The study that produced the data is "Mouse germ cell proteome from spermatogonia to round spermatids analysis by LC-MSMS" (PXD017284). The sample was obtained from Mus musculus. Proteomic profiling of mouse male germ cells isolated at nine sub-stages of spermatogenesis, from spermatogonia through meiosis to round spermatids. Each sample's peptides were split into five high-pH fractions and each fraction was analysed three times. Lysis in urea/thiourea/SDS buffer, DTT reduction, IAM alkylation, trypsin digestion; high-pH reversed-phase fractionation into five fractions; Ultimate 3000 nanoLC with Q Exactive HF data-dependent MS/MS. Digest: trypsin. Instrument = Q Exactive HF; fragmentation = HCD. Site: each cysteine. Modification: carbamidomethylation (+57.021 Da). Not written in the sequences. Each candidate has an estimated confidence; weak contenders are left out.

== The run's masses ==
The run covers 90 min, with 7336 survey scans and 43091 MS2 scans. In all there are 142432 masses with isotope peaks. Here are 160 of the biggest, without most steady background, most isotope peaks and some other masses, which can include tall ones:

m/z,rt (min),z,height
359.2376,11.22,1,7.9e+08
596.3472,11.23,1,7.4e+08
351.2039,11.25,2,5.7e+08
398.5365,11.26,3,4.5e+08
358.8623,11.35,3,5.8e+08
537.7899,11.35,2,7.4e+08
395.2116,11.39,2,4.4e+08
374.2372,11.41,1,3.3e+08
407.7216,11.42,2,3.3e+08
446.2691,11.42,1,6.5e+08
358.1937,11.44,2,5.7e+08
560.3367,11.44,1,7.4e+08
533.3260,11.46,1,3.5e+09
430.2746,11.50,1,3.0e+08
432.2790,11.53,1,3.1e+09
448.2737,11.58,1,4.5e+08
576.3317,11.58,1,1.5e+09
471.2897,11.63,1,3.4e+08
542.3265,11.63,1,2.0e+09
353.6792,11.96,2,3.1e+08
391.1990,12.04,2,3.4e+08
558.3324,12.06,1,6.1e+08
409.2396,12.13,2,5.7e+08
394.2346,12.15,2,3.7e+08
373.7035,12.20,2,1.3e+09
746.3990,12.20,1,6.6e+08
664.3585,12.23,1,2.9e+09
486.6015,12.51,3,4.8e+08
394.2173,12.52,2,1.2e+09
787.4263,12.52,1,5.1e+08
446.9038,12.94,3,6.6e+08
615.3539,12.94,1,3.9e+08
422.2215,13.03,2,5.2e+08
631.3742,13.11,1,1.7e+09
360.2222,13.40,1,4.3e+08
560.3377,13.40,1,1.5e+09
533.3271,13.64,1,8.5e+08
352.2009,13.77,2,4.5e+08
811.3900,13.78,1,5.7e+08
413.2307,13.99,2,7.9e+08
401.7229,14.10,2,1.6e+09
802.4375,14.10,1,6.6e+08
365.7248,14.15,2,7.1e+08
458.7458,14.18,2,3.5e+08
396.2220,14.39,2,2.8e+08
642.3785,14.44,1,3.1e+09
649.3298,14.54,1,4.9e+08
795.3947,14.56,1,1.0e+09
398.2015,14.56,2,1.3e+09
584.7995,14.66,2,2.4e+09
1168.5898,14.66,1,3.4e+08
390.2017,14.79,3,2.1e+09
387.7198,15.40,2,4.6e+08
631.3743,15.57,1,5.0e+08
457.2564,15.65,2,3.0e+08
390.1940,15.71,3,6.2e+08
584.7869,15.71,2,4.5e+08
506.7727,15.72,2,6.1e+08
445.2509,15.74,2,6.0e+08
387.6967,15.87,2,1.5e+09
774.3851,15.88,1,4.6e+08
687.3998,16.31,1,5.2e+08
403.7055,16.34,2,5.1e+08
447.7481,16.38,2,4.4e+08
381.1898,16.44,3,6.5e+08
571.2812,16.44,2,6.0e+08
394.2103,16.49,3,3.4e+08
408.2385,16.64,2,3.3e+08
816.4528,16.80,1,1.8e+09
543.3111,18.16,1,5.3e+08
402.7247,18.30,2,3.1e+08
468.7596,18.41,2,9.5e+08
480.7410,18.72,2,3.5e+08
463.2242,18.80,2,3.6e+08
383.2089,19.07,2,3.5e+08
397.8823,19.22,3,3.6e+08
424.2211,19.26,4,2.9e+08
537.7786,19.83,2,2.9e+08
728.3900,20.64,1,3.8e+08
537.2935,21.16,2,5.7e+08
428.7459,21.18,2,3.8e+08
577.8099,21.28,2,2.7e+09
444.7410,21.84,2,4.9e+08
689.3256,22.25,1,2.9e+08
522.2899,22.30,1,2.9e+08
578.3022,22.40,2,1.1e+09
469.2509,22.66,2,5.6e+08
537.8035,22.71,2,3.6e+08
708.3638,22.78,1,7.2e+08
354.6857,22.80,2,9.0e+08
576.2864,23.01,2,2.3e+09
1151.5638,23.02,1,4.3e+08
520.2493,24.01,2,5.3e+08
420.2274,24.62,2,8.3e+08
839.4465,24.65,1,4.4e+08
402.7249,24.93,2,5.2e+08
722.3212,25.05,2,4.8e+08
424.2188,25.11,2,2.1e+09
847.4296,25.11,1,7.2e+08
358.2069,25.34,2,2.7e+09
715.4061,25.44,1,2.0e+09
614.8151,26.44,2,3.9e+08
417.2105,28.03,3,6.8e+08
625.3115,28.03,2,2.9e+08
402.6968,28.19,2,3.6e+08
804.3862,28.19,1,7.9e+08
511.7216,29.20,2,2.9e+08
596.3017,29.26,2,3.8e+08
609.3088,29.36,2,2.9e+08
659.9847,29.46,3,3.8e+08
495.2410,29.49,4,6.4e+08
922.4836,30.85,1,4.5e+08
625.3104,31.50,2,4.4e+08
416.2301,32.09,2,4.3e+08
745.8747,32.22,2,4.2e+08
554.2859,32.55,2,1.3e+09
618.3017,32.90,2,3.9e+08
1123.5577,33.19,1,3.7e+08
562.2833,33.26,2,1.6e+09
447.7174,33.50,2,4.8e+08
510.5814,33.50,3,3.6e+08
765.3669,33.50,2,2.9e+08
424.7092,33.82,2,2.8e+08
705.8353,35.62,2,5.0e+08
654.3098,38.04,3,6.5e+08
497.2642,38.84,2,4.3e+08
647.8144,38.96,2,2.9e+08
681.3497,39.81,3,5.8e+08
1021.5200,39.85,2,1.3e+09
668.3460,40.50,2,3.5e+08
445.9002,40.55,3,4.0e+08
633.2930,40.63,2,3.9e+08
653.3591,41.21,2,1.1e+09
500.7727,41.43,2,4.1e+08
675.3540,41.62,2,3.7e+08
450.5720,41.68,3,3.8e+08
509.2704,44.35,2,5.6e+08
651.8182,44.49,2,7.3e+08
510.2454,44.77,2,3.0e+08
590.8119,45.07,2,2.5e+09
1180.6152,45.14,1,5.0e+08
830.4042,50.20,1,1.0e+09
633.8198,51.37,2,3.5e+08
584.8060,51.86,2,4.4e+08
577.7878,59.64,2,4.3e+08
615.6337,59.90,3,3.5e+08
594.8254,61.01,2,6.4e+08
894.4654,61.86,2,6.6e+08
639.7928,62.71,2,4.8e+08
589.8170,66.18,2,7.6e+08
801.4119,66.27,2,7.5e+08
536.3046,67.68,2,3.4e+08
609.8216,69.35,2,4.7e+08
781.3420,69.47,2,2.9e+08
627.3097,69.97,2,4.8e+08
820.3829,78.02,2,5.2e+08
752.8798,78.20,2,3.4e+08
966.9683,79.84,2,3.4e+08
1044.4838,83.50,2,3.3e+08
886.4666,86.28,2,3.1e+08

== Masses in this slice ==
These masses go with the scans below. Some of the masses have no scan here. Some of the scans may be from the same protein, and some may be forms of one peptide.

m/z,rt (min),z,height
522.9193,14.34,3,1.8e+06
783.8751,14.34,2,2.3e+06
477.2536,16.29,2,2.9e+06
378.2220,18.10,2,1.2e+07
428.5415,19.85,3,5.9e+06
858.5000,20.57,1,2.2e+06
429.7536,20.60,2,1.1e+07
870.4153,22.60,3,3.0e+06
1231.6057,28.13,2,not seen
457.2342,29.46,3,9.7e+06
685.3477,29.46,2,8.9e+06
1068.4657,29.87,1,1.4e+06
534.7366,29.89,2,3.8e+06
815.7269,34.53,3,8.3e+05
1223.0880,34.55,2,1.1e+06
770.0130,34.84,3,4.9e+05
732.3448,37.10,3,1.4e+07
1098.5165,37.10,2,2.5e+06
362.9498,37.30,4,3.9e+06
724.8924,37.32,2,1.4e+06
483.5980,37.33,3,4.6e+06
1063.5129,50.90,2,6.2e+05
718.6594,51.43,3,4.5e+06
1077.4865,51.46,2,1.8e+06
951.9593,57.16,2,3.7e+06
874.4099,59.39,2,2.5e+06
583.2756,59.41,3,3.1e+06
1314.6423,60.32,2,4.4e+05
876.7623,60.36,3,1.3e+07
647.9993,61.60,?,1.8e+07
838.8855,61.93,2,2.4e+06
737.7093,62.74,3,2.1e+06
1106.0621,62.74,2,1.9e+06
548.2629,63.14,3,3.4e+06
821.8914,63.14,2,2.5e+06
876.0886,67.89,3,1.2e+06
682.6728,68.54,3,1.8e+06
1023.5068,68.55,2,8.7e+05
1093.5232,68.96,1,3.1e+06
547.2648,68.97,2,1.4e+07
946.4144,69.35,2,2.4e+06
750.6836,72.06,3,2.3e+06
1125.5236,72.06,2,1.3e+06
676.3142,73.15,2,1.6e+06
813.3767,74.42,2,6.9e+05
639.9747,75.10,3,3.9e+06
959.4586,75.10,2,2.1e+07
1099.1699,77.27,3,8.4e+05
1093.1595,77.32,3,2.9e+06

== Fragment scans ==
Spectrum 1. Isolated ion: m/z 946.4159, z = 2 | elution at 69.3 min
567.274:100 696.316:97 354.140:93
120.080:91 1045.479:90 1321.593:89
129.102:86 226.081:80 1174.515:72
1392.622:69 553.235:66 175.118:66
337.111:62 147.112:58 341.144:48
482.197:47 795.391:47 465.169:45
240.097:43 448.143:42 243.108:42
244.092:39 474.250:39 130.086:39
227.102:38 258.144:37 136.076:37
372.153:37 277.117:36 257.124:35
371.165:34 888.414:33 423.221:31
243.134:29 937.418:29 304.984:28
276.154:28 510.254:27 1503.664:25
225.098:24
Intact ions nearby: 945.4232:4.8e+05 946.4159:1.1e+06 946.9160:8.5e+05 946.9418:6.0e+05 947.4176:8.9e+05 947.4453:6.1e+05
Annotation: 567.274 -> y5, 696.316 -> y6, 354.140 -> b3-18, 120.080 -> immonium F, 1045.479 -> y9, 1321.593 -> y11, 129.102 -> y1-18, 226.081 -> b2-18, 1174.515 -> y10, 1392.622 -> y12, 553.235 -> b5-18, 147.112 -> y1, 482.197 -> b4-18, 795.391 -> y7, 243.108 -> internal-NQ, 244.092 -> b2, 130.086 -> y1-17, 258.144 -> y2-18, 136.076 -> immonium Y, 372.153 -> b3, 277.117 -> internal-FE, 257.124 -> internal-QQ, 371.165 -> internal-NQQ, 423.221 -> y3, 937.418 -> precursor-18^2, 276.154 -> y2, 510.254 -> y4, 1503.664 -> y13-17
Peptide candidates:
1. ENQQAFESYVEGSFEK (almost certain)

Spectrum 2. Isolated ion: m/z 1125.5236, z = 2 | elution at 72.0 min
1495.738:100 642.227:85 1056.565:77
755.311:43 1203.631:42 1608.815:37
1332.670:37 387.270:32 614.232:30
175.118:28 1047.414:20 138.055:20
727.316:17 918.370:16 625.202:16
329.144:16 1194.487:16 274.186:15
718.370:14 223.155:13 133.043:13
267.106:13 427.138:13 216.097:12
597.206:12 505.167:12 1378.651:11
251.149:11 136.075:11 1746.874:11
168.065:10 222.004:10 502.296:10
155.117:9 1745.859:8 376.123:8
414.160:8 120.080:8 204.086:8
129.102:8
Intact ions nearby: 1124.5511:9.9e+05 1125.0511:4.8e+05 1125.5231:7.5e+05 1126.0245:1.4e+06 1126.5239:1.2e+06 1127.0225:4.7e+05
Annotation: 1495.738 -> y12, 642.227 -> b5, 1056.565 -> y9, 755.311 -> b6, 1203.631 -> y10, 1608.815 -> y13, 1332.670 -> y11, 387.270 -> y3, 614.232 -> a5, 175.118 -> y1, 1047.414 -> b8, 727.316 -> a6, 918.370 -> b7, 625.202 -> b5-17, 1194.487 -> b9, 718.370 -> y6, 223.155 -> internal-HI-28, 133.043 -> immonium C(cam), 267.106 -> internal-EH, 427.138 -> internal-CEH, 216.097 -> b2, 505.167 -> b4, 251.149 -> internal-HI, 136.075 -> immonium Y, 1746.874 -> y14 iso1, 502.296 -> y4, 1745.859 -> y14, 376.123 -> b3, 120.080 -> immonium F
Peptide candidates:
1. NTCEHIYEFPQLSEDVIR (almost certain)

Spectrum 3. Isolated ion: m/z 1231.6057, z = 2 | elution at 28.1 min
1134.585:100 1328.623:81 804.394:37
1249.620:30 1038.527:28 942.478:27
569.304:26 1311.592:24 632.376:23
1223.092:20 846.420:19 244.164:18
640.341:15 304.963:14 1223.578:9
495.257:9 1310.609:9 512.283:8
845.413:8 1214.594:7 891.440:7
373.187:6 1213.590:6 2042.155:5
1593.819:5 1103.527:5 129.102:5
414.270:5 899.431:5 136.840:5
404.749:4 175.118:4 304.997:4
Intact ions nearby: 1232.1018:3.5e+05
Annotation: 1134.585 -> y13, 1328.623 -> b12, 1249.620 -> y14, 1038.527 -> y22^2, 569.304 -> y6, 1311.592 -> b12-17, 1223.092 -> precursor-17^2, 244.164 -> y2, 640.341 -> y7, 495.257 -> y5-17, 1310.609 -> b12-18, 512.283 -> y5, 1214.594 -> b11 iso1, 1213.590 -> b11, 129.102 -> y1-18
Peptide candidates:
1. QEEPPPGPQRPDPPASAAAGPGNPK (highly likely)

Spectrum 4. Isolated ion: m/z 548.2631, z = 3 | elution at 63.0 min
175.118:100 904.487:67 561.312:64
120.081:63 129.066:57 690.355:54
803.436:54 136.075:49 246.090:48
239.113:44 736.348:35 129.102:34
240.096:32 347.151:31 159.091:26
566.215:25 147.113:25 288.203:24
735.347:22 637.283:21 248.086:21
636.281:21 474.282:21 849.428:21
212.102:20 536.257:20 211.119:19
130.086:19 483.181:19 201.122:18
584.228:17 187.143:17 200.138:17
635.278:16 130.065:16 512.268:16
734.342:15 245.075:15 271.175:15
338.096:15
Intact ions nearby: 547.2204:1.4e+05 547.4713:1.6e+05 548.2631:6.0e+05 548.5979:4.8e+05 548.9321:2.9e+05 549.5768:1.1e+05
Annotation: 175.118 -> y1, 904.487 -> y7, 561.312 -> y4, 690.355 -> y5, 803.436 -> y6, 239.113 -> b2-18, 240.096 -> b2-17, 159.091 -> immonium W, 288.203 -> y2, 474.282 -> y3, 483.181 -> b4-18, 584.228 -> b5-18, 512.268 -> y8-18^2, 245.075 -> internal-DE, 271.175 -> y2-17
Peptide candidates:
1. QQDETHTLESWLR (almost certain)

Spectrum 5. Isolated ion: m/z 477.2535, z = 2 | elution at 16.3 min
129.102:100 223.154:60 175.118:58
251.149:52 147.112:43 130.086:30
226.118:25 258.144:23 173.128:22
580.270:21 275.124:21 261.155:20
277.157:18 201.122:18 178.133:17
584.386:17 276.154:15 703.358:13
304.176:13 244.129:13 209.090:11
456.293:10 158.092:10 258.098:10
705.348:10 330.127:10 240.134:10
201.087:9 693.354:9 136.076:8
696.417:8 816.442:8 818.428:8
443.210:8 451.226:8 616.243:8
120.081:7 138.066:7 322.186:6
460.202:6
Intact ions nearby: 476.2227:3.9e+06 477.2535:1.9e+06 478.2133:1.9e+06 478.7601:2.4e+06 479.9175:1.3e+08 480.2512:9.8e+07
Annotation: 129.102 -> y1-18, 223.154 -> a2, 251.149 -> b2, 147.112 -> y1, 130.086 -> y1-17, 226.118 -> b4^2, 580.270 -> b5, 261.155 -> y2, 703.358 -> y6, 304.176 -> b3-18, 244.129 -> y2-17, 330.127 -> internal-AEE, 201.087 -> internal-AE, 693.354 -> b6, 816.442 -> y7, 443.210 -> internal-LAEE, 451.226 -> b4, 322.186 -> b3
Peptide candidates:
1. HLAEELNK (almost certain)

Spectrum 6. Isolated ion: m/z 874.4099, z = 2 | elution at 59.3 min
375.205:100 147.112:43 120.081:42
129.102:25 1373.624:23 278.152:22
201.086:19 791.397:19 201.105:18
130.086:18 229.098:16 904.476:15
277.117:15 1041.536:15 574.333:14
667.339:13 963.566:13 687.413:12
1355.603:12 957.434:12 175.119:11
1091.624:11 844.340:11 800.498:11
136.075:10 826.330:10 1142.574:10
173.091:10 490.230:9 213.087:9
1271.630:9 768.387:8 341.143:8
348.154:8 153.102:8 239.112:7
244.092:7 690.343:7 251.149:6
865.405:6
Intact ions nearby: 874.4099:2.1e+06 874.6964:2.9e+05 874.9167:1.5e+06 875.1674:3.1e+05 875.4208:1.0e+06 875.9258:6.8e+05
Annotation: 375.205 -> y3, 147.112 -> y1, 120.081 -> immonium F, 129.102 -> y1-18, 1373.624 -> b12, 278.152 -> y2, 201.086 -> b2, 791.397 -> y7, 201.105 -> internal-PM-28, 130.086 -> y1-17, 229.098 -> internal-PM, 904.476 -> y8, 277.117 -> internal-FE, 1041.536 -> y9, 1355.603 -> b12-18, 957.434 -> b8, 844.340 -> b7, 826.330 -> b7-18, 1142.574 -> y10, 173.091 -> a2, 490.230 -> y4, 213.087 -> internal-DP, 1271.630 -> y11, 348.154 -> b3, 239.112 -> internal-TH, 690.343 -> y6, 251.149 -> internal-HL, 865.405 -> precursor-18^2
Peptide candidates:
1. EAFEETHLTSLDPMK (almost certain)

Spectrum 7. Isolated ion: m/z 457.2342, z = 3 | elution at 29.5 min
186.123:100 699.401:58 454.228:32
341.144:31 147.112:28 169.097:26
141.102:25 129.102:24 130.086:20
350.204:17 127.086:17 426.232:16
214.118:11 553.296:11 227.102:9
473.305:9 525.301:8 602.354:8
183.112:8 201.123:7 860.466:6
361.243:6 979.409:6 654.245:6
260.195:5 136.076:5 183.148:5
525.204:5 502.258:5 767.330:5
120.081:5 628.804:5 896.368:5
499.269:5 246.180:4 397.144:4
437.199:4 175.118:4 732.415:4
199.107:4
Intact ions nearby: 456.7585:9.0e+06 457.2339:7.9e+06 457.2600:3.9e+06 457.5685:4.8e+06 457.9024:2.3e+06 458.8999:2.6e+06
Annotation: 147.112 -> y1, 129.102 -> y1-18, 130.086 -> y1-17, 201.123 -> a2, 860.466 -> y7, 361.243 -> y3, 260.195 -> y2, 767.330 -> b7, 628.804 -> y11^2, 499.269 -> y8^2, 732.415 -> y6
Peptide candidates:
1. LDGSHQELETLK (almost certain)

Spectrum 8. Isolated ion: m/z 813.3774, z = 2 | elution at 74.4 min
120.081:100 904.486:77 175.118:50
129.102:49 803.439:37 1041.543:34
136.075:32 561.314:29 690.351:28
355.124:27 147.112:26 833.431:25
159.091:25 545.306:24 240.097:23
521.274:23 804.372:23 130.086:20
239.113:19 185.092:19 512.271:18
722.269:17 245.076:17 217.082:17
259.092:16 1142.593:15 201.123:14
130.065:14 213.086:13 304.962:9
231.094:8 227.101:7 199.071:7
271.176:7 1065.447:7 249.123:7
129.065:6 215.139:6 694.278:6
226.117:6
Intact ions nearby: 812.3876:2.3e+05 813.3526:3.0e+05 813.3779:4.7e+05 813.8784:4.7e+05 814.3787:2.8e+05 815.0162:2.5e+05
Compared with scan 4, this peptide measures about 17.03 Da lighter. Recurring here: that scan's y1, y4, y5, y6 and y7.
Annotation: 904.486 -> y7, 175.118 -> y1, 803.439 -> y6, 1041.543 -> y8, 561.314 -> y4, 690.351 -> y5, 355.124 -> b3, 159.091 -> immonium W, 240.097 -> b2, 521.274 -> y8^2, 804.372 -> precursor-18^2, 239.113 -> internal-TH, 512.271 -> y8-18^2, 722.269 -> b6, 245.076 -> internal-DE, 217.082 -> internal-ES, 1142.593 -> y9, 199.071 -> internal-ES-18, 271.176 -> y2-17, 1065.447 -> b9, 215.139 -> internal-TL, 694.278 -> a6
Peptide candidates:
1. [Gln->pyro-Glu]-QQDETHTLESWLR (almost certain)

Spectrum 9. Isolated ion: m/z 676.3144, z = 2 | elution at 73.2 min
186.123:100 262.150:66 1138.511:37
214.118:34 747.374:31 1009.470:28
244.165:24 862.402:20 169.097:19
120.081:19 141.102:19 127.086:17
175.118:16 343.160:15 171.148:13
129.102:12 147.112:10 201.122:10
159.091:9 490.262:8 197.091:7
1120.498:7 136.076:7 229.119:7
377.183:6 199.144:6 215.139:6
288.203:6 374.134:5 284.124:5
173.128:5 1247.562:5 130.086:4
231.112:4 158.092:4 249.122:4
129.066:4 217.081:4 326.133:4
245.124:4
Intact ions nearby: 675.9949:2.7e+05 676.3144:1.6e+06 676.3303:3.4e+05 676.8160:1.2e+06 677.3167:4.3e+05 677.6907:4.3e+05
Annotation: 186.123 -> a2, 262.150 -> y2, 1138.511 -> y9, 214.118 -> b2, 747.374 -> y6, 1009.470 -> y8, 862.402 -> y7, 120.081 -> immonium F, 175.118 -> y1, 343.160 -> b3, 201.122 -> internal-VE-28, 159.091 -> immonium W, 490.262 -> y4, 197.091 -> b2-17, 1120.498 -> y9-18, 229.119 -> internal-VE, 158.092 -> y1-17, 326.133 -> b3-17, 245.124 -> y2-17
Peptide candidates:
1. NVEFDAWLDSR (almost certain)

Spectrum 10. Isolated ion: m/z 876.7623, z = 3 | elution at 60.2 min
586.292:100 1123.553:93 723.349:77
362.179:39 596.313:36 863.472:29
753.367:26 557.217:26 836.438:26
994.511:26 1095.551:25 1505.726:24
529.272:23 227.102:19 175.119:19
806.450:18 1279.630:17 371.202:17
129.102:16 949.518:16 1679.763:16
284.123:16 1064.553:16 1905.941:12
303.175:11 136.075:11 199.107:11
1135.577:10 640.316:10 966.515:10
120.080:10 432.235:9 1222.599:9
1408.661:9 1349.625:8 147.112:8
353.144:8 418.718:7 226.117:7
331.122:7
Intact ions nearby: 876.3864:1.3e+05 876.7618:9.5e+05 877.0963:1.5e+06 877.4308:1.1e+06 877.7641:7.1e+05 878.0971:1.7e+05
Annotation: 586.292 -> y6, 1123.553 -> b10, 723.349 -> y7, 362.179 -> y7^2, 596.313 -> b5, 863.472 -> b8, 753.367 -> y15^2, 557.217 -> internal-PEGSAD, 836.438 -> y8, 994.511 -> b9, 1095.551 -> a10, 1505.726 -> y15, 529.272 -> y5, 227.102 -> internal-EP, 175.119 -> y1, 806.450 -> b7, 1279.630 -> y13, 371.202 -> b3, 949.518 -> y9, 1679.763 -> b16, 284.123 -> internal-PEG, 1064.553 -> y10, 1905.941 -> b18, 303.175 -> y3, 199.107 -> internal-EP-28, 1135.577 -> y11, 640.316 -> y13^2, 966.515 -> a9, 432.235 -> b8^2, 1222.599 -> y12, 1408.661 -> y14, 1349.625 -> b12, 418.718 -> y8^2, 226.117 -> b4-17^2, 331.122 -> internal-GSAD
Peptide candidates:
1. [Acetyl]-ATRPQPLGMEPEGSADLLHGPEGAR (almost certain)

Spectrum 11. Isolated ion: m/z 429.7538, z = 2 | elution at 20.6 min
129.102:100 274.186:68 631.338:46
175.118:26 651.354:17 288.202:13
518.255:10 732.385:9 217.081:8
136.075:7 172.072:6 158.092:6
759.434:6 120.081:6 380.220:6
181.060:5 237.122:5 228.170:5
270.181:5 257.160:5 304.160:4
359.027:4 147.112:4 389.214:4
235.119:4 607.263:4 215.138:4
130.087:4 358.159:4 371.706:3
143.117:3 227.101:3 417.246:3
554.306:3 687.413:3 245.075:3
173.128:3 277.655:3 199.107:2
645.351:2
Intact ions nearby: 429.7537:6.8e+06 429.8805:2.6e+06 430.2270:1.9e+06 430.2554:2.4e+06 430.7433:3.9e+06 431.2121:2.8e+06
Annotation: 274.186 -> y2, 631.338 -> y5, 175.118 -> y1, 518.255 -> y4, 217.081 -> internal-ED-28, 158.092 -> y1-17, 759.434 -> y6, 380.220 -> y6^2, 228.170 -> b2, 257.160 -> y2-17, 389.214 -> y3, 358.159 -> internal-LED, 371.706 -> y6-17^2, 245.075 -> internal-ED
Peptide candidates:
1. VKLEDVR (almost certain)

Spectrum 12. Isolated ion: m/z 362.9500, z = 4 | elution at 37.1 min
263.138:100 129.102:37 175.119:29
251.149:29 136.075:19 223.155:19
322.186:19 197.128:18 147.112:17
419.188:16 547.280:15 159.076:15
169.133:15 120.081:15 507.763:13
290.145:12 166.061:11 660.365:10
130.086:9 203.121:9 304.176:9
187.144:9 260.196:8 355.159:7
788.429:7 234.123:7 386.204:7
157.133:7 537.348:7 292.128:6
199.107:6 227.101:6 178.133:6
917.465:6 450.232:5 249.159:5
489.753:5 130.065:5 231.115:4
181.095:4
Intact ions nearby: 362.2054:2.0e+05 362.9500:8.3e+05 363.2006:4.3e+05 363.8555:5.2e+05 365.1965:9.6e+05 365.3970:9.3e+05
Annotation: 175.119 -> y1, 322.186 -> b3, 419.188 -> y3, 547.280 -> y4, 507.763 -> y8^2, 290.145 -> y2, 660.365 -> y5, 304.176 -> b3-18, 355.159 -> internal-PEQ, 788.429 -> y6, 157.133 -> a2, 917.465 -> y7, 450.232 -> y7-18^2
Peptide candidates:
1. AIHLPEQLKEDR (almost certain)

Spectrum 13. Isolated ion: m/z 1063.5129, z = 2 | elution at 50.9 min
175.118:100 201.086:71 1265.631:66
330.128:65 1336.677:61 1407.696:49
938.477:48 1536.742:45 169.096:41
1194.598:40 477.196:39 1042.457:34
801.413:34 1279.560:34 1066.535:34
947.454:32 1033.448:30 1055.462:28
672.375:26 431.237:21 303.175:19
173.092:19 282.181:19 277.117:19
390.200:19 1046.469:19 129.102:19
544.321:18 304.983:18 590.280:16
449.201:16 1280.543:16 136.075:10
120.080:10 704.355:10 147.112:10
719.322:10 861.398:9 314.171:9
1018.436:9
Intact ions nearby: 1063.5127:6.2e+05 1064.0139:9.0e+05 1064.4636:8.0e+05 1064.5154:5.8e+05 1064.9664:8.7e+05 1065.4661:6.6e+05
Annotation: 175.118 -> y1, 201.086 -> b2, 1265.631 -> y10, 330.128 -> b3, 1336.677 -> y11, 1407.696 -> y12, 938.477 -> y7, 1536.742 -> y13, 1194.598 -> y9, 477.196 -> b4, 801.413 -> y6, 1066.535 -> y8, 672.375 -> y5, 431.237 -> y3, 303.175 -> y2, 173.092 -> a2, 277.117 -> internal-EF, 390.200 -> internal-EFL, 544.321 -> y4, 590.280 -> b5, 449.201 -> a4, 120.080 -> immonium F, 704.355 -> y12^2, 719.322 -> b6, 861.398 -> b8, 314.171 -> internal-LEA
Peptide candidates:
1. AEEFLEAAAQQHEQLQQR (almost certain)

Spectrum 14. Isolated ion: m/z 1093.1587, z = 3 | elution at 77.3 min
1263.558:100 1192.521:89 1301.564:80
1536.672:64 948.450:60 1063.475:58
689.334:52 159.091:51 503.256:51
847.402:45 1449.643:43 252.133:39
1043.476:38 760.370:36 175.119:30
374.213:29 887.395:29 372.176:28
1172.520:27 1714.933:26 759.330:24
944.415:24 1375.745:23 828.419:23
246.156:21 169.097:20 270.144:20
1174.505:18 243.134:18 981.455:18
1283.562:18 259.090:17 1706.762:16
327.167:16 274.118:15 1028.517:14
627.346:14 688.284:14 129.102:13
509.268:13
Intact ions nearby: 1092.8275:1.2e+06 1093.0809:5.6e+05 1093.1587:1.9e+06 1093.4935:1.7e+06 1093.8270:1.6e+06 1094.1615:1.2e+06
Annotation: 1263.558 -> y11, 1192.521 -> y10, 1301.564 -> b13, 1536.672 -> y13, 948.450 -> y8, 1063.475 -> y9, 689.334 -> y5, 159.091 -> immonium W, 503.256 -> y4, 847.402 -> y7, 1449.643 -> y12, 252.133 -> y4^2, 1043.476 -> b11, 760.370 -> y6, 175.119 -> y1, 374.213 -> y3, 887.395 -> b9, 372.176 -> y6-17^2, 1172.520 -> b12, 759.330 -> b8, 944.415 -> b10, 246.156 -> y2, 169.097 -> internal-PA, 270.144 -> internal-PAT, 1174.505 -> y10-18, 1283.562 -> b13-18, 259.090 -> internal-EE, 1706.762 -> y15, 327.167 -> internal-PATG, 274.118 -> internal-SW
Peptide candidates:
1. MPTGTEAAQGVEEPATGLSWAEDTSAWEQAR isolated at M+1 (almost certain)

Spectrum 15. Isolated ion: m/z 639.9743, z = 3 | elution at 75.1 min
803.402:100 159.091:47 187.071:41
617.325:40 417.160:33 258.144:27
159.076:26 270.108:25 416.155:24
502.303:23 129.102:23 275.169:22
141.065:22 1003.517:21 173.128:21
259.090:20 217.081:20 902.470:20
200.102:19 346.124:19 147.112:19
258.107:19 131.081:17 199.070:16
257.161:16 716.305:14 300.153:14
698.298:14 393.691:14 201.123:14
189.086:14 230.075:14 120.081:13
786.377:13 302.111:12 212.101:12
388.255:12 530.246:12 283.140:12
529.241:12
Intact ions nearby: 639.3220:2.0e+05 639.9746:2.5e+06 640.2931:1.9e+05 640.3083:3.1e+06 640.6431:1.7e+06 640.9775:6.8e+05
Annotation: 803.402 -> y6, 159.091 -> immonium W, 187.071 -> internal-GE, 617.325 -> y5, 417.160 -> b4, 258.144 -> y2-17, 159.076 -> b2, 270.108 -> b3-18, 416.155 -> internal-WDN, 502.303 -> y4, 129.102 -> y1-18, 275.169 -> y2, 141.065 -> b2-18, 1003.517 -> y8, 173.128 -> internal-TV-28, 259.090 -> internal-EE, 217.081 -> internal-SE, 902.470 -> y7, 200.102 -> internal-AQ, 346.124 -> internal-SEE, 147.112 -> y1, 258.107 -> internal-GEA, 131.081 -> a2, 199.070 -> internal-SE-18, 257.161 -> y2-18, 716.305 -> b7, 300.153 -> internal-ELG, 698.298 -> b7-18, 393.691 -> y6-17^2, 201.123 -> internal-TV, 189.086 -> internal-SE-28, 230.075 -> internal-DN, 786.377 -> y6-17, 302.111 -> internal-WD, 388.255 -> y3, 530.246 -> b5, 529.241 -> internal-WDNL
Peptide candidates:
1. ASEELGEAQTVWDNLQK (almost certain)

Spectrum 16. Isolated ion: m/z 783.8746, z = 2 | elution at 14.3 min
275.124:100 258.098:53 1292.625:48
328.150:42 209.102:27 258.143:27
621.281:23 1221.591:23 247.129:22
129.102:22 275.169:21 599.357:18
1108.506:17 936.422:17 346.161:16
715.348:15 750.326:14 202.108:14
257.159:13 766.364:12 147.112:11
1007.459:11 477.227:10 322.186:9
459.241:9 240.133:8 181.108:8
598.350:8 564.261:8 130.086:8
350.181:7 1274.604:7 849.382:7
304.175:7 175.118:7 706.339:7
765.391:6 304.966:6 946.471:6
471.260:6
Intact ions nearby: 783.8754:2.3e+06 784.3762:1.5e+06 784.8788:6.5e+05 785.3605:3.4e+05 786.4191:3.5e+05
Annotation: 275.124 -> b2, 1292.625 -> y13, 328.150 -> b3-18, 209.102 -> internal-HA, 258.143 -> y2-17, 621.281 -> y6, 1221.591 -> y12, 247.129 -> a2, 129.102 -> y1-18, 275.169 -> y2, 1108.506 -> y11, 936.422 -> y9, 346.161 -> b3, 715.348 -> y14^2, 750.326 -> y7, 257.159 -> y2-18, 147.112 -> y1, 1007.459 -> y10, 477.227 -> y4, 322.186 -> internal-HAL, 459.241 -> b4, 181.108 -> internal-HA-28, 564.261 -> y5, 130.086 -> y1-17, 1274.604 -> y13-18, 849.382 -> y8, 706.339 -> y14-18^2, 946.471 -> b9
Peptide candidates:
1. HHALTASVEGSSDQK (almost certain)

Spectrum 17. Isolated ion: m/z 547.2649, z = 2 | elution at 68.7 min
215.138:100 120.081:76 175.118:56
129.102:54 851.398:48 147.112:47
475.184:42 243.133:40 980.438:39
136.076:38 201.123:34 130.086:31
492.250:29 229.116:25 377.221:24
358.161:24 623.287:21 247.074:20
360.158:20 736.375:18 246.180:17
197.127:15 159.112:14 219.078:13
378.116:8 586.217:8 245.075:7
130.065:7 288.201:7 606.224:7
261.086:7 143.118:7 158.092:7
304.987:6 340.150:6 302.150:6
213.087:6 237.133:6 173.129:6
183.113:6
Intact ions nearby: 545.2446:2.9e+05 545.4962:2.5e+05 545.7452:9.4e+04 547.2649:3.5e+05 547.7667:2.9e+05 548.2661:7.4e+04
Annotation: 215.138 -> a2, 129.102 -> y1-18, 851.398 -> y7, 147.112 -> y1, 475.184 -> internal-DLMD, 243.133 -> b2, 980.438 -> y8, 201.123 -> internal-DL-28, 130.086 -> y1-17, 492.250 -> y4, 229.116 -> internal-DL, 377.221 -> y3, 358.161 -> b3, 623.287 -> y5, 247.074 -> internal-MD, 360.158 -> internal-DLM, 736.375 -> y6, 246.180 -> y2, 219.078 -> internal-MD-28, 378.116 -> internal-MDM, 245.075 -> internal-ED, 340.150 -> b3-18
Peptide candidates:
1. IEDLMDMVK (almost certain)

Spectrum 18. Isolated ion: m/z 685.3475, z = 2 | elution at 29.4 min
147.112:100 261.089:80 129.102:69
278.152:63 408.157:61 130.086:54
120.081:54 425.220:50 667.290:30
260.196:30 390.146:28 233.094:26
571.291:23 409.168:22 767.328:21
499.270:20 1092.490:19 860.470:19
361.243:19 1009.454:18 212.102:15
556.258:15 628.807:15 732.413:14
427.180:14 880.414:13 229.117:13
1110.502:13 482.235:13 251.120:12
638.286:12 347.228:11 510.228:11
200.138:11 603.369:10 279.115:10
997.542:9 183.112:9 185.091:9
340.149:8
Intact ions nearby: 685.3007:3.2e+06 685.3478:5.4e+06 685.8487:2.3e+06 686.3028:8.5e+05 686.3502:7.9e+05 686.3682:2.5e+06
The same neutral mass as scan 7, in a different charge state and at about the same time. Shared peaks include scan 7's b7, y1, y2, y3, y6, y7, y8^2 and y11^2.
Annotation: 147.112 -> y1, 129.102 -> y1-18, 130.086 -> y1-17, 260.196 -> y2, 571.291 -> y10^2, 767.328 -> b7, 499.270 -> y8^2, 1092.490 -> b10-18, 860.470 -> y7, 361.243 -> y3, 1009.454 -> b9, 628.807 -> y11^2, 732.413 -> y6, 880.414 -> b8, 229.117 -> b2, 1110.502 -> b10, 482.235 -> a5, 638.286 -> b6, 510.228 -> b5, 603.369 -> y5
Peptide candidates:
1. LDGSHQELETLK (almost certain)

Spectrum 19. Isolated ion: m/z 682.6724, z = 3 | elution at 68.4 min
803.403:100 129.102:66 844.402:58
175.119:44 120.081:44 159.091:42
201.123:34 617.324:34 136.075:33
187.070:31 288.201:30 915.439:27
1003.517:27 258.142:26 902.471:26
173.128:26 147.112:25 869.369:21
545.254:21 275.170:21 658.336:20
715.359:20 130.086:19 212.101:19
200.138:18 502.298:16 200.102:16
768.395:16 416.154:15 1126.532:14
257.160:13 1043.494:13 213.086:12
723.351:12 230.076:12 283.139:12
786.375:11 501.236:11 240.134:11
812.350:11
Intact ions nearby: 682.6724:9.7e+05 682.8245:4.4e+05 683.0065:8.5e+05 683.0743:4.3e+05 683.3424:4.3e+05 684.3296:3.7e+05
Against scan 15, this peptide measures about 128.09 Da heavier. The peaks in common include scan 15's y1, y2, y4, y5, y6, y7 and y8. Shifted by that mass: scan 15's b4 to 545.254 (b5 here), b5 to 658.336 (b6 here), b7 to 844.402 (b8 here).
Annotation: 803.403 -> y6, 129.102 -> y1-18, 844.402 -> b8, 159.091 -> immonium W, 201.123 -> internal-TV, 617.324 -> y5, 187.070 -> internal-GE, 915.439 -> b9, 1003.517 -> y8, 258.142 -> y2-17, 902.471 -> y7, 173.128 -> internal-TV-28, 147.112 -> y1, 545.254 -> b5, 275.170 -> y2, 658.336 -> b6, 715.359 -> b7, 130.086 -> y1-17, 200.138 -> b2, 502.298 -> y4, 200.102 -> internal-AQ, 416.154 -> internal-WDN, 1126.532 -> b11-18, 257.160 -> y2-18, 1043.494 -> b10, 230.076 -> internal-DN, 786.375 -> y6-17
Peptide candidates:
1. KASEELGEAQTVWDNLQK (almost certain)

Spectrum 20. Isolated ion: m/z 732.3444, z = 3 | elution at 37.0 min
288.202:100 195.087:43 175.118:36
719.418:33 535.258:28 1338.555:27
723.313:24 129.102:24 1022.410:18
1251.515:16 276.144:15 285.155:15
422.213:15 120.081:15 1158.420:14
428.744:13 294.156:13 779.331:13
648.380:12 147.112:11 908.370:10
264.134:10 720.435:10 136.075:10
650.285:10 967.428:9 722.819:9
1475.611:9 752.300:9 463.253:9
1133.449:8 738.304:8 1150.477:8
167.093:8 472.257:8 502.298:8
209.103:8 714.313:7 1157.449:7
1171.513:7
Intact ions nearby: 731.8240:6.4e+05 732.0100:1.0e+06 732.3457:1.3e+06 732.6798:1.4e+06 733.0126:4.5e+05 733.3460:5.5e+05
Annotation: 195.087 -> b2, 175.118 -> y1, 719.418 -> b7, 535.258 -> y4, 1338.555 -> y11, 1022.410 -> y8, 1251.515 -> y10, 276.144 -> b3-18, 285.155 -> internal-GVQ, 422.213 -> b4, 428.744 -> b8^2, 294.156 -> b3, 779.331 -> y6, 648.380 -> b6, 908.370 -> y7, 650.285 -> y5, 1475.611 -> y12, 463.253 -> b9-18^2, 1133.449 -> y9-17, 738.304 -> y12^2, 1150.477 -> y9, 167.093 -> a2, 472.257 -> b9^2, 209.103 -> internal-AH
Peptide candidates:
1. HGVQILAHSTQNEEDSSWR isolated at M+1 (almost certain)

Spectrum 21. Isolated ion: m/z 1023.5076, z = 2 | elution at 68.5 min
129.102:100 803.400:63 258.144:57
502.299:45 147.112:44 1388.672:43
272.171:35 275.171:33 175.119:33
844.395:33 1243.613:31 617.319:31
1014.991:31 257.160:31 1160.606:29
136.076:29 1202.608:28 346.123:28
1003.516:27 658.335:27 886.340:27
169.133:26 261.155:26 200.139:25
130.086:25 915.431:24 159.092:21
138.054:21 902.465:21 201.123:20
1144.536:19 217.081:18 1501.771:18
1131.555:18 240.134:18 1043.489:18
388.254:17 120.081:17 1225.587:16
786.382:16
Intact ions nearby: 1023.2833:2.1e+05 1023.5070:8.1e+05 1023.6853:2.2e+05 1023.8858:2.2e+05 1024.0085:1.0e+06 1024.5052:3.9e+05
The same neutral mass as scan 19, at another charge and at about the same time. The peaks in common include scan 19's b10, y1, y2, y4, y5, y6, y7 and y8.
Annotation: 129.102 -> y1-18, 803.400 -> y6, 258.144 -> y2-17, 502.299 -> y4, 147.112 -> y1, 1388.672 -> y12, 275.171 -> y2, 844.395 -> b8, 1243.613 -> b12, 617.319 -> y5, 1014.991 -> precursor-17^2, 257.160 -> y2-18, 1202.608 -> y10, 346.123 -> internal-SEE, 1003.516 -> y8, 658.335 -> b6, 200.139 -> b2, 130.086 -> y1-17, 915.431 -> b9, 159.092 -> immonium W, 902.465 -> y7, 201.123 -> internal-TV, 1144.536 -> b11, 217.081 -> internal-SE, 1501.771 -> y13, 1131.555 -> y9, 1043.489 -> b10, 388.254 -> y3, 1225.587 -> b12-18, 786.382 -> y6-17
Peptide candidates:
1. KASEELGEAQTVWDNLQK (almost certain)

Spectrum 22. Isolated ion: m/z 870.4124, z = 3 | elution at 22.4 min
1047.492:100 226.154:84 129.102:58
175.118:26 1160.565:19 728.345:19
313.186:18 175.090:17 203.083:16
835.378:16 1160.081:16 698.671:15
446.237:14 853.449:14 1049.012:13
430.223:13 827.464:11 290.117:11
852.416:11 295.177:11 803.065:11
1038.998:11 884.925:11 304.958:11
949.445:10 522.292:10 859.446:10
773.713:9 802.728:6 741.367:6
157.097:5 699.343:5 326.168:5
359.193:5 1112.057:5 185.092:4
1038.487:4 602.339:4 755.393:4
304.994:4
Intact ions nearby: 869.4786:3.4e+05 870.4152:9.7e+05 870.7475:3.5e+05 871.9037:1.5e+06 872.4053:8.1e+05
Annotation: 1047.492 -> y18^2, 226.154 -> internal-PK, 175.118 -> y1, 313.186 -> internal-SPK, 175.090 -> a2, 203.083 -> b2, 835.378 -> y14^2, 1160.081 -> y20^2, 446.237 -> y4, 430.223 -> y7^2, 290.117 -> b3, 295.177 -> internal-SPK-18, 803.065 -> y21^3 iso1, 1038.998 -> y18-17^2, 884.925 -> y15^2, 949.445 -> y16^2, 859.446 -> y7, 773.713 -> y20^3, 802.728 -> y21^3, 157.097 -> internal-SP-28, 185.092 -> internal-SP, 1038.487 -> y18-18^2, 602.339 -> y5
Peptide candidates:
1. MASPKPVEVHEETAQDQERPSSR isolated at M+1 (highly likely)

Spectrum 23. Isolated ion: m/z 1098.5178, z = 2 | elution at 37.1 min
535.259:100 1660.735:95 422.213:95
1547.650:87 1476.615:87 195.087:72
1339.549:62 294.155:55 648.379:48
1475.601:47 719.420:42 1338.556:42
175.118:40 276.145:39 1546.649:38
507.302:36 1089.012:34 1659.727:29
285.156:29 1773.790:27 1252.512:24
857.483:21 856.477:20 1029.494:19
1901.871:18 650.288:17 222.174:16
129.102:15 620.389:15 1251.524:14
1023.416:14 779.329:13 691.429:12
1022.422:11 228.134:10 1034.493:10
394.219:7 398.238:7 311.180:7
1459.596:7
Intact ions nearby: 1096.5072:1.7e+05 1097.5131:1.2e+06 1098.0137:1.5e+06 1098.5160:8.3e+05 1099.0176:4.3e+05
Annotation: 535.259 -> y4, 1660.735 -> y14 iso1, 422.213 -> b4, 1547.650 -> y13 iso1, 1476.615 -> y12 iso1, 195.087 -> b2, 1339.549 -> y11 iso1, 294.155 -> b3, 648.379 -> b6, 1475.601 -> y12, 719.420 -> b7, 1338.556 -> y11, 175.118 -> y1, 276.145 -> b3-18, 1546.649 -> y13, 1089.012 -> precursor-17^2, 1659.727 -> y14, 285.156 -> internal-GVQ, 857.483 -> b8 iso1, 856.477 -> b8, 650.288 -> y5, 620.389 -> a6, 1251.524 -> y10, 779.329 -> y6, 1022.422 -> y8, 228.134 -> internal-VQ, 394.219 -> a4, 398.238 -> internal-GVQI
Peptide candidates:
1. HGVQILAHSTQNEEDSSWR isolated at M+2 (almost certain)

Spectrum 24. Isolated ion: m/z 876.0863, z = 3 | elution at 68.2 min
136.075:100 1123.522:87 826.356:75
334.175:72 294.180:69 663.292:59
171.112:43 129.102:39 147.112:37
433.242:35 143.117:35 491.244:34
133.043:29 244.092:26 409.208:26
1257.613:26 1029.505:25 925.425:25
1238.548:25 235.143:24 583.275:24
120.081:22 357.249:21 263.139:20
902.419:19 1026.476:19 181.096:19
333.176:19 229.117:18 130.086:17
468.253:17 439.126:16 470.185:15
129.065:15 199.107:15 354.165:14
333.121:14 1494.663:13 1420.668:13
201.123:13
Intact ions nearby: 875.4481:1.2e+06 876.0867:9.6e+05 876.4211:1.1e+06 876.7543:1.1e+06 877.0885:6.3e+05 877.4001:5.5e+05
Annotation: 136.075 -> immonium Y, 1123.522 -> y11, 826.356 -> y8, 334.175 -> b3, 663.292 -> y7, 171.112 -> b2, 129.102 -> y1-18, 147.112 -> y1, 433.242 -> b4, 143.117 -> a2, 491.244 -> y5, 244.092 -> internal-QD, 925.425 -> y9, 1238.548 -> y12, 235.143 -> internal-VY-28, 263.139 -> internal-VY, 902.419 -> b9-18, 1026.476 -> y10, 181.096 -> internal-PT-18, 333.176 -> y3, 130.086 -> y1-17, 129.065 -> internal-GA, 199.107 -> internal-PT, 1494.663 -> y15, 201.123 -> internal-TV
Peptide candidates:
1. AVYVVDDASVLGAQDPTVYGDSAGEK (almost certain)

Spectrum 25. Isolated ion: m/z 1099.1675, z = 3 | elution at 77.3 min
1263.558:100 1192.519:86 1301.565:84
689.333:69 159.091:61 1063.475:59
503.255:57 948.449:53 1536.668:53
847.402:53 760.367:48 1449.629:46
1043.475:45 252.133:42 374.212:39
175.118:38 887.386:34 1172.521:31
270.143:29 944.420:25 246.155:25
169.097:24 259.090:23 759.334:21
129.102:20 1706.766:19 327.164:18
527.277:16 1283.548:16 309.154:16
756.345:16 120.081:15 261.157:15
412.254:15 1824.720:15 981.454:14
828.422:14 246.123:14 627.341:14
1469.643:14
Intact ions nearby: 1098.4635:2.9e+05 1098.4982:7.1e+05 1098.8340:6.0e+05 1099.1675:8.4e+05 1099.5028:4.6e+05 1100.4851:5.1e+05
Annotation: 1263.558 -> y11, 1192.519 -> y10, 1301.565 -> b13, 689.333 -> y5, 159.091 -> immonium W, 1063.475 -> y9, 503.255 -> y4, 948.449 -> y8, 1536.668 -> y13, 847.402 -> y7, 760.367 -> y6, 1449.629 -> y12, 1043.475 -> b11, 252.133 -> y4^2, 374.212 -> y3, 175.118 -> y1, 887.386 -> b9, 1172.521 -> b12, 944.420 -> b10, 246.155 -> y2, 259.090 -> internal-EE, 759.334 -> b8, 1706.766 -> y15, 1283.548 -> b13-18
Peptide candidates:
1. MPTGTEAAQGVEEP[Oxidation]ATGLSWAEDTSAWEQAR isolated at M+3 (highly likely)

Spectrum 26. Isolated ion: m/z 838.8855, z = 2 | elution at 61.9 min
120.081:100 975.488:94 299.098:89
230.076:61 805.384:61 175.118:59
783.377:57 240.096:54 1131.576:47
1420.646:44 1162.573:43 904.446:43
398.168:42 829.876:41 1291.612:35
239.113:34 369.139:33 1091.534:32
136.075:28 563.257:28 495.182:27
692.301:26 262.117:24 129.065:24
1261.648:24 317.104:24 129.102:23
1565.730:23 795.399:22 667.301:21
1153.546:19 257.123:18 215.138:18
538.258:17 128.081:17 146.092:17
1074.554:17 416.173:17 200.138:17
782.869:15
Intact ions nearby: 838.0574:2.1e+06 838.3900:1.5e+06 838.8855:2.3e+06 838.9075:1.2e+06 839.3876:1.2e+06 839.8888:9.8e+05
Annotation: 975.488 -> y8, 805.384 -> y6, 175.118 -> y1, 240.096 -> b2-17, 1131.576 -> y10, 1420.646 -> y12, 904.446 -> y7, 829.876 -> precursor-18^2, 1291.612 -> y11, 239.113 -> b2-18, 369.139 -> b3-17, 563.257 -> y4, 692.301 -> y5, 257.123 -> b2, 1074.554 -> y9
Peptide candidates:
1. QQECGVAVLEQMER (almost certain)
Another precursor seems to contribute: NDSVVAGGGAIEMELSK (2+), giving 230.076 -> b2, 416.173 -> b4, 1091.534 -> y11, 1162.573 -> y12, 1261.648 -> y13

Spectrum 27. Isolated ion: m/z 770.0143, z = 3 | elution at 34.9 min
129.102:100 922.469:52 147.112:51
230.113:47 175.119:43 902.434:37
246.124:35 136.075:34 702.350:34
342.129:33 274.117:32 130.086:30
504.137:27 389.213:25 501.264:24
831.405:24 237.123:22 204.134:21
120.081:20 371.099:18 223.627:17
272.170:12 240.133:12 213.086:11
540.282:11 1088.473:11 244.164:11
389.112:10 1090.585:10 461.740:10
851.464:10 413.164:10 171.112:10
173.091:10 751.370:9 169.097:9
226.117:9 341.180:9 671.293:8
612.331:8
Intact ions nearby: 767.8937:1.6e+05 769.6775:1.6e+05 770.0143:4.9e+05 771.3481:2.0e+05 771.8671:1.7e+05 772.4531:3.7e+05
Annotation: 129.102 -> y1-18, 147.112 -> y1, 902.434 -> y9, 246.124 -> a2, 702.350 -> y7, 274.117 -> b2, 130.086 -> y1-17, 389.213 -> y4, 501.264 -> y10^2, 831.405 -> y8, 204.134 -> y2, 1088.473 -> b11, 341.180 -> internal-PDK
Peptide candidates:
1. SWGSPDKGTGDMSVAEGQQGQGK isolated at M+1 (highly likely)

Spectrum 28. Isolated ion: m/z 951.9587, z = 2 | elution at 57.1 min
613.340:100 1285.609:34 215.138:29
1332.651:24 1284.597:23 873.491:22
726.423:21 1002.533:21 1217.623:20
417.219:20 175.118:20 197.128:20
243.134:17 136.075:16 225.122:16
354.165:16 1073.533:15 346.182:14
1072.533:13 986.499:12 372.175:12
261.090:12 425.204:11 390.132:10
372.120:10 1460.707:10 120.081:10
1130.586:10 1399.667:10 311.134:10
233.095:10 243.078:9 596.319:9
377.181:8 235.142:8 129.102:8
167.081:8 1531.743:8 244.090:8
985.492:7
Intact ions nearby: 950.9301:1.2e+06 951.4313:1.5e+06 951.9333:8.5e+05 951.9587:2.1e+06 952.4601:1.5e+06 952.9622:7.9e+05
Annotation: 613.340 -> y6, 215.138 -> a2, 1332.651 -> y12, 873.491 -> y8, 726.423 -> y7, 1002.533 -> y9, 1217.623 -> y11, 417.219 -> y4, 175.118 -> y1, 197.128 -> internal-PV, 243.134 -> b2, 225.122 -> b2-18, 354.165 -> b3-18, 346.182 -> y3, 372.175 -> b3, 425.204 -> b4-18, 1460.707 -> y13, 120.081 -> immonium F, 1130.586 -> y10, 596.319 -> y6-17, 1531.743 -> y14, 244.090 -> internal-QD
Peptide candidates:
1. EIEAQDSQEFLPVAGNR (almost certain)

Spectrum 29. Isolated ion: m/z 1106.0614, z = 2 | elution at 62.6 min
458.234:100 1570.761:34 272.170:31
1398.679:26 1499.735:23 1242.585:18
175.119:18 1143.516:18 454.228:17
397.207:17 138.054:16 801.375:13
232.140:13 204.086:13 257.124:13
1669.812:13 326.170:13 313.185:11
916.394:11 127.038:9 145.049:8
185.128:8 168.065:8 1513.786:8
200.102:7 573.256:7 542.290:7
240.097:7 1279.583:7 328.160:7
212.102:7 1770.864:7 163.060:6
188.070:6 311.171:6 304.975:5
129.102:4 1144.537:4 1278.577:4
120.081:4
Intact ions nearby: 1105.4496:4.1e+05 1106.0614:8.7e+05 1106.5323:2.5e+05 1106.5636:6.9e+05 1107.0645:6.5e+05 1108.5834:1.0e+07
Annotation: 458.234 -> y4, 1570.761 -> y15, 1398.679 -> y13, 1499.735 -> y14, 1242.585 -> y11, 175.119 -> y1, 1143.516 -> y10, 801.375 -> y7, 232.140 -> y2, 257.124 -> internal-QQ, 1669.812 -> y16, 313.185 -> b3, 916.394 -> y8, 185.128 -> b2, 200.102 -> internal-AQ, 573.256 -> y5, 542.290 -> b5, 328.160 -> internal-AQQ, 1770.864 -> y17
Peptide candidates:
1. LAQQTVATGVVNIDEVDPEGR (almost certain)

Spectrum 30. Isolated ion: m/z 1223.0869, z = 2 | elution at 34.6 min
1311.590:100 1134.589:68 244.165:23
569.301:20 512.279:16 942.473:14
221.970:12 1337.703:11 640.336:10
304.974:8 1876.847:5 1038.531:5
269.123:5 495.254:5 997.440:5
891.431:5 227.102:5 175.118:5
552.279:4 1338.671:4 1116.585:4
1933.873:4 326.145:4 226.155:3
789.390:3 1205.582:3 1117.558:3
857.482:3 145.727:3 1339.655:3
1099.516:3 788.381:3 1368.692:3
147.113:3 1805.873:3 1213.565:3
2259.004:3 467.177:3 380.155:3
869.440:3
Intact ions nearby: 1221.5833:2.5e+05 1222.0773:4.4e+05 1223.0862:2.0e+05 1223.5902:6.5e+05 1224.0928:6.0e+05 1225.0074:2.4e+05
Compared with scan 3, this peptide measures about 17.04 Da lighter. The peaks in common include that scan's y2, y5, y6, y7, y13 and y22^2. Moved by the same mass: scan 3's b12 to 1311.590.
Annotation: 1311.590 -> b12, 1134.589 -> y13, 244.165 -> y2, 569.301 -> y6, 512.279 -> y5, 640.336 -> y7, 1876.847 -> b19, 1038.531 -> y22^2, 269.123 -> internal-PGN, 495.254 -> y5-17, 227.102 -> internal-EP, 552.279 -> y6-17, 1116.585 -> y13-18, 1933.873 -> b20, 326.145 -> internal-GPGN, 226.155 -> y2-18, 1117.558 -> y13-17, 1099.516 -> b10, 147.113 -> y1, 1805.873 -> b18, 467.177 -> b4, 869.440 -> y10
Peptide candidates:
1. [Gln->pyro-Glu]-QEEPPPGPQRPDPPASAAAGPGNPK (highly likely)

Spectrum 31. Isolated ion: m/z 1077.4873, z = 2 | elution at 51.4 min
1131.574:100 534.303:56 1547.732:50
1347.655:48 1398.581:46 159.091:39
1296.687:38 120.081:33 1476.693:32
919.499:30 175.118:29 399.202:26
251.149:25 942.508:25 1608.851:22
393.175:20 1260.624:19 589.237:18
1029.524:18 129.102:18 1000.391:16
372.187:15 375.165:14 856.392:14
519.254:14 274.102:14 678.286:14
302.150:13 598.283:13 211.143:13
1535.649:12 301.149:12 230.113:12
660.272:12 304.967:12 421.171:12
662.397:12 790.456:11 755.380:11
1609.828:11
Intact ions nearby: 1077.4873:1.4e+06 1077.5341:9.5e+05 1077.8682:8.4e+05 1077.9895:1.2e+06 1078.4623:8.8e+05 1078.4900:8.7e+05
Annotation: 1131.574 -> y9, 534.303 -> y4, 1547.732 -> y13, 1347.655 -> y11, 159.091 -> immonium W, 120.081 -> immonium F, 1476.693 -> y12, 919.499 -> y7, 175.118 -> y1, 393.175 -> a4, 1260.624 -> y10, 589.237 -> b5-18, 274.102 -> b3, 678.286 -> b6, 598.283 -> internal-PDEQK, 660.272 -> b6-18, 421.171 -> b4, 662.397 -> y5, 790.456 -> y6
Peptide candidates:
1. ESGFWAESEPDEQKPYVR (almost certain)

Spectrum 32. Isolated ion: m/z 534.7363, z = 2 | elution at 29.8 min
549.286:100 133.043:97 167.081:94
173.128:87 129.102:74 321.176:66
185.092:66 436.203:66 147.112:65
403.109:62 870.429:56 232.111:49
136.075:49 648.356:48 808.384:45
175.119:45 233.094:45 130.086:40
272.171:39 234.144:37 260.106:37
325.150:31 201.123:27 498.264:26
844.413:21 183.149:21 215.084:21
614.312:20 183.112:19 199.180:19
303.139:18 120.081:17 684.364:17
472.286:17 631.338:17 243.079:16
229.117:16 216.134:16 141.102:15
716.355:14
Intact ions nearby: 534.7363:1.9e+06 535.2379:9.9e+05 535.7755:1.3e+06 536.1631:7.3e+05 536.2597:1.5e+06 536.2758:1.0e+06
Annotation: 549.286 -> y5, 133.043 -> immonium C(cam), 129.102 -> y1-18, 321.176 -> y3, 436.203 -> y4, 147.112 -> y1, 403.109 -> b3-18, 648.356 -> y6, 808.384 -> y7, 233.094 -> a2, 130.086 -> y1-17, 234.144 -> y2, 243.079 -> b2-18, 216.134 -> y2-18
Peptide candidates:
1. EMCVLDSSK (almost certain)

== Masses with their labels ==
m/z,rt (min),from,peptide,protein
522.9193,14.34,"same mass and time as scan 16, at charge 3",HHALTASVEGSSDQK,Alg13
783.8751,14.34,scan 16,HHALTASVEGSSDQK,Alg13
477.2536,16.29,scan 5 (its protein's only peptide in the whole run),HLAEELNK,Pstk (rests on one peptide)
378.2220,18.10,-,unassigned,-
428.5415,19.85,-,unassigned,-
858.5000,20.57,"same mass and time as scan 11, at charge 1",VKLEDVR,Syce1
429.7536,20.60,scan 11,VKLEDVR,Syce1
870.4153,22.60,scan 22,MASPKPVEVHEETAQDQERPSSR isolated at M+1,Syce1
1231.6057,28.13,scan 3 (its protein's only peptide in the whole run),QEEPPPGPQRPDPPASAAAGPGNPK,Trir (rests on one peptide)
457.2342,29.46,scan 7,LDGSHQELETLK,Zwint
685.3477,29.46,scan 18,LDGSHQELETLK,Zwint
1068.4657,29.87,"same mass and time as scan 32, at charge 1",EMCVLDSSK,Syce1
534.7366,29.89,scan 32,EMCVLDSSK,Syce1
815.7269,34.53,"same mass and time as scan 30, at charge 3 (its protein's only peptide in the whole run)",[Gln->pyro-Glu]-QEEPPPGPQRPDPPASAAAGPGNPK,Trir (rests on one peptide)
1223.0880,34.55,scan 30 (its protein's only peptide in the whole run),[Gln->pyro-Glu]-QEEPPPGPQRPDPPASAAAGPGNPK,Trir (rests on one peptide)
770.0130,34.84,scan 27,SWGSPDKGTGDMSVAEGQQGQGK isolated at M+1,Pnma5
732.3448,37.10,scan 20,HGVQILAHSTQNEEDSSWR isolated at M+1,Syce1
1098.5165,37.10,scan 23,HGVQILAHSTQNEEDSSWR isolated at M+2,Syce1
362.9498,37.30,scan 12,AIHLPEQLKEDR,Tex10
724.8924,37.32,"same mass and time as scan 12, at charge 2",AIHLPEQLKEDR,Tex10
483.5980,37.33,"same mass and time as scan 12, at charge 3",AIHLPEQLKEDR,Tex10
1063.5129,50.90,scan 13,AEEFLEAAAQQHEQLQQR,Syce1
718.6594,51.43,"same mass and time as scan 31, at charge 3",ESGFWAESEPDEQKPYVR,Pnma5
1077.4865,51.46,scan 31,ESGFWAESEPDEQKPYVR,Pnma5
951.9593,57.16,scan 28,EIEAQDSQEFLPVAGNR,Pnma5
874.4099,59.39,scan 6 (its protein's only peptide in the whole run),EAFEETHLTSLDPMK,Pnpo (rests on one peptide)
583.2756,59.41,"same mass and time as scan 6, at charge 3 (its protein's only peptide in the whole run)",EAFEETHLTSLDPMK,Pnpo (rests on one peptide)
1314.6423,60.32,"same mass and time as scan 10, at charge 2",[Acetyl]-ATRPQPLGMEPEGSADLLHGPEGAR,Syce1
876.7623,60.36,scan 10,[Acetyl]-ATRPQPLGMEPEGSADLLHGPEGAR,Syce1
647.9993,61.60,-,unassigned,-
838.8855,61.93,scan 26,QQECGVAVLEQMER,Ecsit
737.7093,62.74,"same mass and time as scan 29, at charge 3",LAQQTVATGVVNIDEVDPEGR,Lmnb2
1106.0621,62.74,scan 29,LAQQTVATGVVNIDEVDPEGR,Lmnb2
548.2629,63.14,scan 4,QQDETHTLESWLR,Tex10
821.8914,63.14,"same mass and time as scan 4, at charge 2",QQDETHTLESWLR,Tex10
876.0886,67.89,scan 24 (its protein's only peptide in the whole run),AVYVVDDASVLGAQDPTVYGDSAGEK,Kti12 (rests on one peptide)
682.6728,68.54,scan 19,KASEELGEAQTVWDNLQK,Syce1
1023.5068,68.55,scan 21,KASEELGEAQTVWDNLQK,Syce1
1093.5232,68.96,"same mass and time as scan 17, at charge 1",IEDLMDMVK,Syce1
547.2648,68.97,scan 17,IEDLMDMVK,Syce1
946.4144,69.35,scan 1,ENQQAFESYVEGSFEK,Alg13
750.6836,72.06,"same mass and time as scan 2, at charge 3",NTCEHIYEFPQLSEDVIR,Unc119b
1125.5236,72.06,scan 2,NTCEHIYEFPQLSEDVIR,Unc119b
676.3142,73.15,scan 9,NVEFDAWLDSR,Alg13
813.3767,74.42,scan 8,[Gln->pyro-Glu]-QQDETHTLESWLR,Tex10
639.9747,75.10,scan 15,ASEELGEAQTVWDNLQK,Syce1
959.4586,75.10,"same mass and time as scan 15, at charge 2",ASEELGEAQTVWDNLQK,Syce1
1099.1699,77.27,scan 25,MPTGTEAAQGVEEP[Oxidation]ATGLSWAEDTSAWEQAR isolated at M+3,Pnma5
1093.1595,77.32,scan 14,MPTGTEAAQGVEEPATGLSWAEDTSAWEQAR isolated at M+1,Pnma5

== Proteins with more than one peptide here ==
- Scans 1, 9 and 16: 3 peptides of UDP-N-acetylglucosamine transferase subunit ALG13 (Alg13, Q9D8C3). These scans cover residues 265-280, 391-405 and 461-471 of its 1166 residues.
- Scans 4, 8 and 12: 2 peptides of Testis-expressed protein 10 (Tex10, Q3URQ0). These scans cover residues 37-48 and 371-383 of its 928 residues.
- Scans 10, 11, 13, 15, 17, 19, 20, 21, 22, 23 and 32: 9 peptides of Synaptonemal complex central element protein 1 (Syce1, Q9D495). These scans cover residues 2-26, 35-43, 71-88, 186-194, 206-212, 252-269 and 287-328 of its 329 residues.
- Scans 14, 25, 27, 28 and 31: 4 peptides of Paraneoplastic antigen-like protein 5 (Pnma5, Q5DTT8). These scans cover residues 398-415, 435-451, 457-479 and 549-579 of its 618 residues.